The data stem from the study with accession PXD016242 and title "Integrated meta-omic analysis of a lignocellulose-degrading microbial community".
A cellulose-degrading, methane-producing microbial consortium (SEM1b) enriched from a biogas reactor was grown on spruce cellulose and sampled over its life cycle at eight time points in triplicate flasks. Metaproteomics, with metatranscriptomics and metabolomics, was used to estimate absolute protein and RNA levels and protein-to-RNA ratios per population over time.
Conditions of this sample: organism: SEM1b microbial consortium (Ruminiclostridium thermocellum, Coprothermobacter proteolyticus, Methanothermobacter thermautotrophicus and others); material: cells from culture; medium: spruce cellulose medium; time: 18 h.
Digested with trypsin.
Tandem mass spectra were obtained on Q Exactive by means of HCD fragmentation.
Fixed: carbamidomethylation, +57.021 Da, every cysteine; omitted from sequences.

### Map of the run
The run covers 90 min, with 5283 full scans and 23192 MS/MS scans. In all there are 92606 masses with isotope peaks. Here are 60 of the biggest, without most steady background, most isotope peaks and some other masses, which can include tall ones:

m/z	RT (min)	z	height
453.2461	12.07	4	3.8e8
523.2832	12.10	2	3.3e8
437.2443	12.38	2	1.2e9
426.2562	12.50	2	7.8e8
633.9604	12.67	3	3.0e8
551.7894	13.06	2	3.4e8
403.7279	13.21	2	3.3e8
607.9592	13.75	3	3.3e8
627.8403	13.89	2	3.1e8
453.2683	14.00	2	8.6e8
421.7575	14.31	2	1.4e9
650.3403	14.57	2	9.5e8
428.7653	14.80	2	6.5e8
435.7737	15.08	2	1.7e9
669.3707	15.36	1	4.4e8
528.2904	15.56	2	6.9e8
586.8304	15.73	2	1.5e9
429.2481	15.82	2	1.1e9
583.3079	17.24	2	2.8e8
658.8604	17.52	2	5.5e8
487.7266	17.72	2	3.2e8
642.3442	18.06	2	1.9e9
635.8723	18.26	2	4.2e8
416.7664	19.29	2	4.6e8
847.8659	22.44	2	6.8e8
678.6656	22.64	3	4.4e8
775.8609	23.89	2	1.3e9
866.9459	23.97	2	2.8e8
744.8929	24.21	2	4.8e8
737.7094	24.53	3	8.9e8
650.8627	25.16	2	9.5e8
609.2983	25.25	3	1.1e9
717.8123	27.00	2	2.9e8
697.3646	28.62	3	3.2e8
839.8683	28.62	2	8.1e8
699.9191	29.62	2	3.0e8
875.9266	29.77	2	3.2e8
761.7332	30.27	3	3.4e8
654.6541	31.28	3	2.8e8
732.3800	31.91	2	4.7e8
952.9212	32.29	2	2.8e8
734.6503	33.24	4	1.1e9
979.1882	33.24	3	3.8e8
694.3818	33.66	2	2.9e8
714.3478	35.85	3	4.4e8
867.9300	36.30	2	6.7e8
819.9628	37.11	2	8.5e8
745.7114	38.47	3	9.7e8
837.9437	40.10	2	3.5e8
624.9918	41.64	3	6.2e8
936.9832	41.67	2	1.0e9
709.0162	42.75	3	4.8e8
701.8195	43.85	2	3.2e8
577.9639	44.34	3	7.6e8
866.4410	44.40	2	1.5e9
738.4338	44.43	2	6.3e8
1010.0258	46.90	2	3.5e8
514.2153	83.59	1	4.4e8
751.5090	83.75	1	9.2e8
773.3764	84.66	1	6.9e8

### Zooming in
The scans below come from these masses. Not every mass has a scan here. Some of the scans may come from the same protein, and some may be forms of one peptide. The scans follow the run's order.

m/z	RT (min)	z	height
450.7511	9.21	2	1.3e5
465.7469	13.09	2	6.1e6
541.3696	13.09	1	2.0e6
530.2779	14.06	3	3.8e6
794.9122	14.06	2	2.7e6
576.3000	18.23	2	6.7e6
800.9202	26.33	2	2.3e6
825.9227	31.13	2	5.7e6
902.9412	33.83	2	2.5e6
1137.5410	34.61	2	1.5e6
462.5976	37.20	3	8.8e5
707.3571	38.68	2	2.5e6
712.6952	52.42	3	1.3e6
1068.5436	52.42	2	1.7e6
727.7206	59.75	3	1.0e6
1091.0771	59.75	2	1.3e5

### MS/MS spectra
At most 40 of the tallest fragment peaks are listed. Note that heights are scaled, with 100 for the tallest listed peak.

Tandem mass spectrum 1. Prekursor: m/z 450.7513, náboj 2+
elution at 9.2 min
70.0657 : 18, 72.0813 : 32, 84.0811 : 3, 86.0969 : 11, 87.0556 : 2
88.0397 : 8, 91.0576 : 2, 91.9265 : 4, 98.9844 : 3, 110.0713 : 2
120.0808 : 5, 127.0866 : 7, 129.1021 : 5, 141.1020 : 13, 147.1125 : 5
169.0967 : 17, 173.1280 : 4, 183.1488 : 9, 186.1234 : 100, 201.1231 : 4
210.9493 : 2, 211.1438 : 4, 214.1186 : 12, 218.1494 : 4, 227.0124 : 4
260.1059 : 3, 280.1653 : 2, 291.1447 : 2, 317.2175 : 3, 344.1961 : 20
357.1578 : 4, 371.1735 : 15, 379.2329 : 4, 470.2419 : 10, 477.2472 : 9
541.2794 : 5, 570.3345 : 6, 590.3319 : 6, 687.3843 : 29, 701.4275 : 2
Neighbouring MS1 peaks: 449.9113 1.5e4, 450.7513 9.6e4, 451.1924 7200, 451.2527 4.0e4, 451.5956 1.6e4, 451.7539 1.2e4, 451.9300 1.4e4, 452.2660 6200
Marked peaks: 186.12 -> a2 | 72.08 -> imm. V | 687.38 -> y6 | 344.20 -> y6 2+ | 70.07 -> imm. P | 214.12 -> b2 | 86.10 -> imm. L/I | 470.24 -> int(PVCI) | 590.33 -> y5 | 129.10 -> y1-H2O | 541.28 -> int(PVCIA) | 147.11 -> y1 | 218.15 -> y2 | 357.16 -> int(PVC) | 201.12 -> y2-NH3 | 260.11 -> int(VC) | 84.08 -> imm. K-NH3 | 87.06 -> a1
Best hit: NVPVCIAK 0.55
Protein: Formate--tetrahydrofolate ligase (fhs1, K7SWE7, Tepidanaerobacter acetatoxydans), if the peptide is right

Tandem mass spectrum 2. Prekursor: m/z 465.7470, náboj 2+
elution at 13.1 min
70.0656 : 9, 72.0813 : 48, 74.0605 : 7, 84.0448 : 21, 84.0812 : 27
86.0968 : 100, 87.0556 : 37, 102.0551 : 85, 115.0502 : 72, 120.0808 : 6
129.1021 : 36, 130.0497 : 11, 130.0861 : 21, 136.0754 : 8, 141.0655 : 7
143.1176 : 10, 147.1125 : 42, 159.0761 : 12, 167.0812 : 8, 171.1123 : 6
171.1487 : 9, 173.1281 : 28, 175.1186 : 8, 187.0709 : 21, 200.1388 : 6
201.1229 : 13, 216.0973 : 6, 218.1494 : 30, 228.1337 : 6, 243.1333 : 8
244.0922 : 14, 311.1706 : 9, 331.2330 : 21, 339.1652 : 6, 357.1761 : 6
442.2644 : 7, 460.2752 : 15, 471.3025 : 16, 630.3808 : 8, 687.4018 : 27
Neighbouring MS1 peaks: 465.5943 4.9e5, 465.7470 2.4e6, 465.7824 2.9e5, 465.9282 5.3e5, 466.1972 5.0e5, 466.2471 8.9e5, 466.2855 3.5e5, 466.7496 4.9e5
Marked peaks: 86.10 -> imm. L/I | 102.06 -> imm. E | 115.05 -> b2 | 147.11 -> y1 | 87.06 -> a2 | 129.10 -> y1-H2O | 218.15 -> y2 | 687.40 -> y7 | 84.08 -> imm. K-NH3 | 187.07 -> int(GE) | 84.04 -> imm. E-H2O | 130.09 -> y1-NH3 | 331.23 -> y3 | 460.28 -> y4 | 244.09 -> b3 | 201.12 -> y2-NH3 | 159.08 -> int(GE-CO) | 143.12 -> int(GL-CO) | 630.38 -> y6 | 243.13 -> int(LE) | 442.26 -> y4-H2O | 228.13 -> int(GGL) | 357.18 -> int(EGGL) | 200.14 -> y2-H2O | 171.11 -> int(GL) | 216.10 -> a3
Best hit: GGEGGLELAK 0.99
Protein: Formate--tetrahydrofolate ligase (fhs1, K7SWE7, Tepidanaerobacter acetatoxydans)

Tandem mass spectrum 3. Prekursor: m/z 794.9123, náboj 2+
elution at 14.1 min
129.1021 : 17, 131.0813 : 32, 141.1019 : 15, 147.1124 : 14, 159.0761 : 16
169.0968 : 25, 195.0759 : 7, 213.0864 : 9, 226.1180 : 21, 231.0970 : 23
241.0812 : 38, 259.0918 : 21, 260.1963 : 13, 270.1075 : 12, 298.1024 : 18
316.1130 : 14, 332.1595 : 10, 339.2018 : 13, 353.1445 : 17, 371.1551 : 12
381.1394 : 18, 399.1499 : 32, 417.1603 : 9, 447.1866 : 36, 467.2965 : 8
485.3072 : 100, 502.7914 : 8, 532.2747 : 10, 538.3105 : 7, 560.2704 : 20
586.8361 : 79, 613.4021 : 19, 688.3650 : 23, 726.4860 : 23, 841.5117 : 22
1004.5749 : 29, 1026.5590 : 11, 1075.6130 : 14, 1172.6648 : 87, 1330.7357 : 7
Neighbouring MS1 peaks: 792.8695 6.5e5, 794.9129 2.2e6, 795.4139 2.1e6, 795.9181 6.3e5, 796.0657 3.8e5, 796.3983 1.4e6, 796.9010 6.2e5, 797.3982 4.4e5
Marked peaks: 485.31 -> y4 | 1172.66 -> y10 | 586.84 -> y10 2+ | 241.08 -> b2-H2O | 447.19 -> int(PAYD) | 131.08 -> int(GT-CO) | 399.15 -> b4-H2O | 1004.57 -> y8 | 169.10 -> int(PA) | 231.10 -> a2 | 726.49 -> y6 | 688.37 -> int(PAYDLK) | 841.51 -> y7 | 226.12 -> int(PQ) | 259.09 -> b2 | 560.27 -> int(PAYDL) | 613.40 -> y5 | 298.10 -> b3-H2O | 129.10 -> y1-H2O | 159.08 -> int(GT) | 141.10 -> int(PA-CO) | 147.11 -> y1 | 316.11 -> b3 | 1075.61 -> y9 | 260.20 -> y2 | 339.20 -> int(PQI) | 332.16 -> int(PAY) | 417.16 -> b4 | 502.79 -> y8 2+ | 467.30 -> y4-H2O | 1330.74 -> y12 | 538.31 -> y9 2+
Best hit: EEGTPAYDLKPQIK 0.99
Protein: Ribosomal protein uS12 methylthiotransferase RimO (rimO, A3DDZ7, Acetivibrio thermocellus)

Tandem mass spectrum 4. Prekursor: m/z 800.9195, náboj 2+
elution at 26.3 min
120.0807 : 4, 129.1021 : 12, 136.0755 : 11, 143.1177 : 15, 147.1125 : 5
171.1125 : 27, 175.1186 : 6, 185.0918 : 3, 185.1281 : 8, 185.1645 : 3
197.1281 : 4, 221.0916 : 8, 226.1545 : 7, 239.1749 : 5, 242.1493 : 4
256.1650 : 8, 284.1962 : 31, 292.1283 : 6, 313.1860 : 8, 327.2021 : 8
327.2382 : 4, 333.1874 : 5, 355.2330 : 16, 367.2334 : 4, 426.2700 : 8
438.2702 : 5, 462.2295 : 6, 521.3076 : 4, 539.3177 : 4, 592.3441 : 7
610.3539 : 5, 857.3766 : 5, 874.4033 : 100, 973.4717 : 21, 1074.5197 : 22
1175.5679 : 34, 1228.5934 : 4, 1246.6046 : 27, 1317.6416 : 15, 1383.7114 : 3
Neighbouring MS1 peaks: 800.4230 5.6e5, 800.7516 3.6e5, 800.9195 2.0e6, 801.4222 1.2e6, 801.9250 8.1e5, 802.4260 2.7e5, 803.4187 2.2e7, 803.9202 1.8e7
Marked peaks: 874.40 -> y7 | 1175.57 -> y10 | 284.20 -> b3 | 171.11 -> b2 | 1246.60 -> y11 | 1074.52 -> y9 | 973.47 -> y8 | 355.23 -> b4 | 1317.64 -> y12 | 143.12 -> a2 | 426.27 -> b5 | 256.17 -> int(LAA) | 185.13 -> int(LA) | 175.12 -> y1 | 462.23 -> y4 | 333.19 -> y3 | 857.38 -> y7-NH3 | 610.35 -> b7-H2O | 327.24 -> a4 | 1228.59 -> y11-H2O | 197.13 -> int(VP)
Best hit: AVLAATTVPWEEASR 0.99
Protein: Putative glucose-1-phosphate adenylyltransferase (COPRO5265_1136, B5Y9J8, Coprothermobacter proteolyticus)

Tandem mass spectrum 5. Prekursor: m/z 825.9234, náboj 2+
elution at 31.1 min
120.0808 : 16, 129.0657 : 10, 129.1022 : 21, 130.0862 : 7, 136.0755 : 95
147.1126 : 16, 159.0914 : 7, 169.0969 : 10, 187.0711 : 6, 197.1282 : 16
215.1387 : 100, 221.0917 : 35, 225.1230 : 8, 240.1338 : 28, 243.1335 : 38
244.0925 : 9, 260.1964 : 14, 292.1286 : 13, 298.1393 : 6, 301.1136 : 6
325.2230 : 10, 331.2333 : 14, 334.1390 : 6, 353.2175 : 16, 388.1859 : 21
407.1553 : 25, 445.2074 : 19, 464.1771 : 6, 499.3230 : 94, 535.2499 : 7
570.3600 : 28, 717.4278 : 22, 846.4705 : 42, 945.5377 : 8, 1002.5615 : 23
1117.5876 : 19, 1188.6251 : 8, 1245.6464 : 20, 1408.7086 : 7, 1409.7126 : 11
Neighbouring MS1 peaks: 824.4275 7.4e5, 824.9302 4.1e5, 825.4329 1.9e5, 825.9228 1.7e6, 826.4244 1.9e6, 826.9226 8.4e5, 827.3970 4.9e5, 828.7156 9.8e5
Marked peaks: 215.14 -> a2 | 136.08 -> imm. Y | 499.32 -> y5 | 846.47 -> y8 | 243.13 -> b2 | 221.09 -> int(YG) | 240.13 -> int(APA) | 570.36 -> y6 | 407.16 -> int(YGAD) | 1002.56 -> y10 | 717.43 -> y7 | 388.19 -> b3-H2O | 129.10 -> y1-H2O | 1245.65 -> y13 | 1117.59 -> y11 | 445.21 -> b4-H2O | 120.08 -> imm. F | 147.11 -> y1 | 353.22 -> int(PAAL) | 260.20 -> y2 | 331.23 -> y3 | 292.13 -> int(YGA) | 1409.71 -> y14 13C | 169.10 -> int(AP) | 129.07 -> int(GA) | 244.09 -> int(GAD) | 225.12 -> b2-H2O | 945.54 -> y9 | 1188.63 -> y12 | 1408.71 -> y14 | 130.09 -> y1-NH3 | 301.11 -> int(GADG) | 187.07 -> int(AD)
Best hit: EIYGADGVEFAPAALK 0.99
Protein: Formate--tetrahydrofolate ligase (fhs1, K7SWE7, Tepidanaerobacter acetatoxydans)

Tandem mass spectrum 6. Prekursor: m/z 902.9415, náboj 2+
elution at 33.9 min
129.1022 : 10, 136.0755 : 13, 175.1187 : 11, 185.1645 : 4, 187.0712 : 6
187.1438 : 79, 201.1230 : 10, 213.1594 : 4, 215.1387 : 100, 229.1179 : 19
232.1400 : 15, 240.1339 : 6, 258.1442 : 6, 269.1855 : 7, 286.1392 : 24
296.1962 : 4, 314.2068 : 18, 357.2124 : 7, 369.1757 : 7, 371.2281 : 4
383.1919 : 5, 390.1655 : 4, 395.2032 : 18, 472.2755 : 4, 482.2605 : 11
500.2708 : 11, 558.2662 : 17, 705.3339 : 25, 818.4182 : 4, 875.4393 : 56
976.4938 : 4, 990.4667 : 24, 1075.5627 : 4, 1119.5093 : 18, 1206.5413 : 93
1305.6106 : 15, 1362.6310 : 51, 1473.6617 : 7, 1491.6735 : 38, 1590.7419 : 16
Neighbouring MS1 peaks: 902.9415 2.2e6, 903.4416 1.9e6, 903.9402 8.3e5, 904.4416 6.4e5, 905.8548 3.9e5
Marked peaks: 215.14 -> b2 | 1206.54 -> y10 | 187.14 -> a2 | 875.44 -> y7 | 1362.63 -> y12 | 1491.67 -> y13 | 705.33 -> y5 | 990.47 -> y8 | 286.14 -> int(VEG) | 229.12 -> int(VE) | 1119.51 -> y9 | 395.20 -> y3 | 314.21 -> b3 | 558.27 -> y4 | 1590.74 -> y14 | 232.14 -> y2 | 1305.61 -> y11 | 136.08 -> imm. Y | 500.27 -> b5 | 482.26 -> b5-H2O | 175.12 -> y1 | 201.12 -> int(VE-CO) | 1473.66 -> y13-H2O | 187.07 -> int(EG) | 213.16 -> int(LV) | 185.16 -> int(LV-CO) | 296.20 -> b3-H2O | 818.42 -> y6 | 472.28 -> a5
Best hit: TLVEGVSEDGIFYYGR 0.99
Protein: Ribosomal protein uS12 methylthiotransferase RimO (rimO, A3DDZ7, Acetivibrio thermocellus)

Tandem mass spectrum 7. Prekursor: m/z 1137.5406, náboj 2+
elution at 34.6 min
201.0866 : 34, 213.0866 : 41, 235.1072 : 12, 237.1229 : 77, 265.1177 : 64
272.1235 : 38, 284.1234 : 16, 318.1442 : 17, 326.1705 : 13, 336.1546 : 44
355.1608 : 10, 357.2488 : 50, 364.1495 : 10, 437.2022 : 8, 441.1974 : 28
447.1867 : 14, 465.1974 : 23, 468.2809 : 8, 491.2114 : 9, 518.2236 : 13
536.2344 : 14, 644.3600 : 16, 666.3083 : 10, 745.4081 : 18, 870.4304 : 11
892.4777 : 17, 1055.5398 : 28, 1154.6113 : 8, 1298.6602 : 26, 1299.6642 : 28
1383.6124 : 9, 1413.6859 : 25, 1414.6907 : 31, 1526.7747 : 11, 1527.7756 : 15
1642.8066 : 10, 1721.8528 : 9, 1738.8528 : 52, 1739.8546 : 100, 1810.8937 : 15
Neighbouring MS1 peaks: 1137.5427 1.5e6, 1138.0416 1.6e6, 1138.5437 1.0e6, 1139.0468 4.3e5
Marked peaks: 1739.85 -> y16 13C | 237.12 -> a2 | 265.12 -> b2 | 1738.85 -> y16 | 357.25 -> y3 | 336.15 -> b3 | 213.09 -> int(PD) | 272.12 -> int(AEA) | 201.09 -> int(AE) | 1414.69 -> y13 13C | 1299.66 -> y12 13C | 441.20 -> int(PDID) | 1055.54 -> y9 | 1298.66 -> y12 | 1413.69 -> y13 | 465.20 -> b4 | 745.41 -> y7 | 892.48 -> y8 | 318.14 -> b3-H2O | 284.12 -> int(APD) | 644.36 -> y6 | 1527.78 -> y14 13C | 447.19 -> b4-H2O | 536.23 -> b5 | 326.17 -> int(PDI) | 518.22 -> b5-H2O | 235.11 -> int(YA) | 1526.77 -> y14 | 364.15 -> int(YAE) | 437.20 -> a4 | 1154.61 -> y10 | 468.28 -> y4-H2O
Best hit: TYAEAPDIDGSVYFTSAEPLK 0.99
Protein: Ribosomal protein uS12 methylthiotransferase RimO (rimO, A3DDZ7, Acetivibrio thermocellus)

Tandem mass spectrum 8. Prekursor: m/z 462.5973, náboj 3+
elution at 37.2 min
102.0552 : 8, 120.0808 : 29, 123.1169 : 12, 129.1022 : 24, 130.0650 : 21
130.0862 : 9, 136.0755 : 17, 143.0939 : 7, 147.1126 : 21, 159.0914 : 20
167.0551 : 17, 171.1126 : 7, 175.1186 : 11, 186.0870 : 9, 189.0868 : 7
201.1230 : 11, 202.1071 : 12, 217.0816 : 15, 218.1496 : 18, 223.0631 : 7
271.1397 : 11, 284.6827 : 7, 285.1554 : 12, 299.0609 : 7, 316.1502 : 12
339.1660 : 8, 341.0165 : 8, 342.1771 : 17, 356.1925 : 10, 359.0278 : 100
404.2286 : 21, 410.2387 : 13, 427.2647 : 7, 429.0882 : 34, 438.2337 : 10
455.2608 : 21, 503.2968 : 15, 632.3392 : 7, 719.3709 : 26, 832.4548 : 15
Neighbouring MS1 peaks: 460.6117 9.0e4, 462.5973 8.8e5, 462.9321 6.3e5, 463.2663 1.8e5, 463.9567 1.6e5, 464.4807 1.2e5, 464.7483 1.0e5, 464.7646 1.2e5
Marked peaks: 719.37 -> y6 | 129.10 -> y1-H2O | 404.23 -> y3 | 147.11 -> y1 | 455.26 -> b5 | 159.09 -> imm. W | 218.15 -> y2 | 342.18 -> int(GVNA) | 832.45 -> y7 | 503.30 -> y4 | 316.15 -> int(SEV) | 285.16 -> int(VNA) | 271.14 -> int(GVN) | 201.12 -> y2-NH3 | 438.23 -> b5-NH3 | 130.09 -> y1-NH3 | 102.06 -> imm. E | 632.34 -> y5 | 171.11 -> b2 | 427.26 -> a5
Best hit: LGVNAVLSEVWAK 0.99
Protein: Formate--tetrahydrofolate ligase (fhs1, K7SWE7, Tepidanaerobacter acetatoxydans)

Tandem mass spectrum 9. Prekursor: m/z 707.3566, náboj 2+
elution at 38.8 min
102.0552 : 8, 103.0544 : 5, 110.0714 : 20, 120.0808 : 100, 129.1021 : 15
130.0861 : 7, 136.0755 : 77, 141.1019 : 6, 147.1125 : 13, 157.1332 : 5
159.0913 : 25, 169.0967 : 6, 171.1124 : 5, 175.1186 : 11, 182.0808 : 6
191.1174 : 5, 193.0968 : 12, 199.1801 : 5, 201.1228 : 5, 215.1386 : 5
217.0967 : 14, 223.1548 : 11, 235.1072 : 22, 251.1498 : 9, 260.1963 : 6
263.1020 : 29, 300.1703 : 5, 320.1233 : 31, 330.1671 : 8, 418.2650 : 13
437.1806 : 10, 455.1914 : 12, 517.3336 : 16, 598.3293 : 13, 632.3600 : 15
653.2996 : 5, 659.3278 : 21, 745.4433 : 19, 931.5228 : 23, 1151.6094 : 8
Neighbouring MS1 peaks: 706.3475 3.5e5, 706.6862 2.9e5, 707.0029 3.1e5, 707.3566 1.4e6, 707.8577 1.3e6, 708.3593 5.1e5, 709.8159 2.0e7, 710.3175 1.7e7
Marked peaks: 120.08 -> imm. F | 136.08 -> imm. Y | 320.12 -> b3 | 263.10 -> b2 | 159.09 -> imm. W | 931.52 -> y8 | 235.11 -> a2 | 745.44 -> y7 | 517.33 -> y5 | 632.36 -> y6 | 129.10 -> y1-H2O | 147.11 -> y1 | 418.27 -> y4 | 1151.61 -> y10 | 130.09 -> y1-NH3 | 260.20 -> y2 | 300.17 -> int(WL) | 215.14 -> int(TI)
Best hit: FDGYWLDVGTIK 0.99
Protein: Putative glucose-1-phosphate adenylyltransferase (COPRO5265_1136, B5Y9J8, Coprothermobacter proteolyticus)

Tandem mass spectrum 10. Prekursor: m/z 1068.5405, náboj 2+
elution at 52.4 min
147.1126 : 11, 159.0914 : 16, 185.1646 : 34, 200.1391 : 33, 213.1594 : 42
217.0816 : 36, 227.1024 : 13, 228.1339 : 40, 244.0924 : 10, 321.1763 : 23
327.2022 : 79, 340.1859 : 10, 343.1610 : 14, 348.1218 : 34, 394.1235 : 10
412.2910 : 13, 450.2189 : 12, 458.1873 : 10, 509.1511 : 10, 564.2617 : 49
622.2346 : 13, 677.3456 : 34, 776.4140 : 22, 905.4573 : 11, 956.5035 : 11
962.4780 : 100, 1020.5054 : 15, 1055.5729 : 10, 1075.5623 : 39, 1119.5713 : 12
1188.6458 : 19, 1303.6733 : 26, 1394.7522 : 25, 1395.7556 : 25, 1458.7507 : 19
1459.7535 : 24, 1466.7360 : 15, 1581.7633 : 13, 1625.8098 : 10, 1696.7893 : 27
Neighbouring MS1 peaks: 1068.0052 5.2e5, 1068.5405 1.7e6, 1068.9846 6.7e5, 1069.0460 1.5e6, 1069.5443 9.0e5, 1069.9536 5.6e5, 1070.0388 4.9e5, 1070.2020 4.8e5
Marked peaks: 962.48 -> y9 | 327.20 -> b3 | 564.26 -> y5 | 213.16 -> b2 | 228.13 -> int(LN) | 1075.56 -> y10 | 677.35 -> y6 | 185.16 -> a2 | 200.14 -> int(LN-CO) | 1696.79 -> y15 | 1303.67 -> y12 | 321.18 -> y3 | 776.41 -> y7 | 1188.65 -> y11 | 1466.74 -> y13 | 343.16 -> int(NID) | 1581.76 -> y14 | 450.22 -> y4 | 905.46 -> y8 | 147.11 -> y1 | 394.12 -> int(DDY) | 244.09 -> int(NE) | 509.15 -> int(DDYD) | 458.19 -> int(NIDD)
Best hit: VLNIDDYDLIGEVINESSK 0.99
Protein: Ribosomal protein uS12 methylthiotransferase RimO (rimO, A3DDZ7, Acetivibrio thermocellus)
Probably mixed in: TDMVDDPELVELVEM(ox)EVR/2 at m/z 1068.00, with 217.08 -> b2 | 348.12 -> b3 | 1020.51 -> y8 | 1119.57 -> y9 | 1458.75 -> y12

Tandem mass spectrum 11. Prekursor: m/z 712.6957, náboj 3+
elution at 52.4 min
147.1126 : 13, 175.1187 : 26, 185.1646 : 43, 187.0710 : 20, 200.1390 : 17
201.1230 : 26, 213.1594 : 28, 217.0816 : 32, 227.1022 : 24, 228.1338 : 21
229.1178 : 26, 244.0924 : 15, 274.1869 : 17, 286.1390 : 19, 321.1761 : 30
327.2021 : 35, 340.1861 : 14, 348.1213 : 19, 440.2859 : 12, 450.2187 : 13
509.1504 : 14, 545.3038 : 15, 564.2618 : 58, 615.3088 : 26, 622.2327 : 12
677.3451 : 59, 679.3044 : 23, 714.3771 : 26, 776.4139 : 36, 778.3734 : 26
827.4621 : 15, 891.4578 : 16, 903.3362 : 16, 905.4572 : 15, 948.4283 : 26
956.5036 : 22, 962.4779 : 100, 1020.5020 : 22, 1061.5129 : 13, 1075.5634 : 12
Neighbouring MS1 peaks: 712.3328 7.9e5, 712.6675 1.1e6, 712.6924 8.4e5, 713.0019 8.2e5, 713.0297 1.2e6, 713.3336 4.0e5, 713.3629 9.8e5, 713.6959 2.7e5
Same neutral mass as scan 10, at another charge and at about the same time. The peaks in common include that scan's y3, y4, y5, y6, y7, y8, y9 and y10.
Marked peaks: 962.48 -> y9 | 677.35 -> y6 | 564.26 -> y5 | 185.16 -> a2 | 776.41 -> y7 | 327.20 -> b3 | 321.18 -> y3 | 213.16 -> b2 | 201.12 -> int(ID-CO) | 948.43 -> b8 | 229.12 -> int(ID) | 228.13 -> int(LN) | 187.07 -> int(GE) | 286.14 -> int(GEV) | 200.14 -> int(LN-CO) | 905.46 -> y8 | 244.09 -> int(NE) | 509.15 -> int(DDYD) | 147.11 -> y1 | 450.22 -> y4 | 1061.51 -> b9 | 1075.56 -> y10 | 440.29 -> b4
Best hit: VLNIDDYDLIGEVINESSK 0.99
Protein: Ribosomal protein uS12 methylthiotransferase RimO (rimO, A3DDZ7, Acetivibrio thermocellus)
Probably mixed in: TDMVDDPELVELVEM(ox)EVR/3 at m/z 712.33, with 175.12 -> y1 | 217.08 -> b2 | 274.19 -> y2 | 348.12 -> b3 | 679.30 -> y5 | 778.37 -> y6 | 891.46 -> y7 | 903.34 -> b8 | 1020.50 -> y8

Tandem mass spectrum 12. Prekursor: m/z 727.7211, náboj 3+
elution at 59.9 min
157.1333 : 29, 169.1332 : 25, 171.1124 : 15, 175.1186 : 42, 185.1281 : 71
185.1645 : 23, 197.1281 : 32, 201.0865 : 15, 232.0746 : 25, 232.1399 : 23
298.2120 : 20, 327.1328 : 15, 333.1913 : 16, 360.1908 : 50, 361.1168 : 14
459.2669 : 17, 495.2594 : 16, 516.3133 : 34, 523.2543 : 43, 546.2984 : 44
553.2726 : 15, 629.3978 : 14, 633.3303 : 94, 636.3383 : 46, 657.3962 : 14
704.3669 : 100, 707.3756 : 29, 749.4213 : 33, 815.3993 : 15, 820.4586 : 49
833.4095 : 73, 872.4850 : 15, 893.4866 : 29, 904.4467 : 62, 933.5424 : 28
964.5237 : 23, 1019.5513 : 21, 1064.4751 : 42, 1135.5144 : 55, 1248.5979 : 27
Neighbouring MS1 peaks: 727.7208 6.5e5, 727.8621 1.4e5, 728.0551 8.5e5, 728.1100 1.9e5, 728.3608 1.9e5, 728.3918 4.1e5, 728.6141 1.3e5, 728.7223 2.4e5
Marked peaks: 704.37 -> y7 | 633.33 -> y6 | 833.41 -> y8 | 185.13 -> b2 | 904.45 -> y9 | 1135.51 -> y11 | 360.19 -> int(PVY) | 820.46 -> b7 | 636.34 -> int(PVYYI) | 546.30 -> y5 | 523.25 -> int(PVYY) | 175.12 -> y1 | 1064.48 -> y10 | 749.42 -> int(PVYYII) | 197.13 -> int(PV) | 157.13 -> a2 | 933.54 -> b8 | 1248.60 -> y12 | 169.13 -> int(PV-CO) | 232.07 -> int(AC) | 232.14 -> y2 | 298.21 -> b3 | 459.27 -> y4 | 327.13 -> int(YY) | 815.40 -> y8-H2O | 171.11 -> int(LG) | 201.09 -> int(AE) | 629.40 -> a6 | 657.40 -> b6 | 361.12 -> int(CAE)
Best hit: LALPVYYIIACAEASSNLGR 0.90
Protein: Glutamyl-tRNA(Gln) amidotransferase subunit A (gatA, A3DFN9, Acetivibrio thermocellus)

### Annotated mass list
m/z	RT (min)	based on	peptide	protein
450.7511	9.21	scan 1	NVPVCIAK (uncertain)	fhs1, if the peptide is right
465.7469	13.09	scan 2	GGEGGLELAK	fhs1
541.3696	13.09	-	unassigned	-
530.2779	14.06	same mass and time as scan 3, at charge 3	EEGTPAYDLKPQIK	rimO
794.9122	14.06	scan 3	EEGTPAYDLKPQIK	rimO
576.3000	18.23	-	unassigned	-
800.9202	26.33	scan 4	AVLAATTVPWEEASR	Putative glucose-1-phosphate adenylyltransferase (B5Y9J8)
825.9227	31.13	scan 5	EIYGADGVEFAPAALK	fhs1
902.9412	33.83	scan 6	TLVEGVSEDGIFYYGR	rimO
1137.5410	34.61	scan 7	TYAEAPDIDGSVYFTSAEPLK	rimO
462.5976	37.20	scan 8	LGVNAVLSEVWAK	fhs1
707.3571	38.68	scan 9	FDGYWLDVGTIK	Putative glucose-1-phosphate adenylyltransferase (B5Y9J8)
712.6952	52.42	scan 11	VLNIDDYDLIGEVINESSK	rimO
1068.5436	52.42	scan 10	VLNIDDYDLIGEVINESSK	rimO
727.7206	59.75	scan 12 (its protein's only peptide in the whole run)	LALPVYYIIACAEASSNLGR	gatA (rests on one peptide)
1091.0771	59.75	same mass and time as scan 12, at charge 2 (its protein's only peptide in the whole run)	LALPVYYIIACAEASSNLGR	gatA (rests on one peptide)

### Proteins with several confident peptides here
- Scans 2, 5 and 8: 3 peptides of Formate--tetrahydrofolate ligase (fhs1, K7SWE7, Tepidanaerobacter acetatoxydans). These scans cover residues 402-424 and 457-472 of its 559 residues. Scan 1 may belong here too.
- Scans 3, 6, 7, 10 and 11: 4 peptides of Ribosomal protein uS12 methylthiotransferase RimO (rimO, A3DDZ7, Acetivibrio thermocellus). These scans cover residues 344-357, 390-426 and 435-453 of its 453 residues.
- Scans 4 and 9: 2 peptides of Putative glucose-1-phosphate adenylyltransferase (COPRO5265_1136, B5Y9J8, Coprothermobacter proteolyticus). These scans cover residues 141-155 and 231-242 of its 410 residues.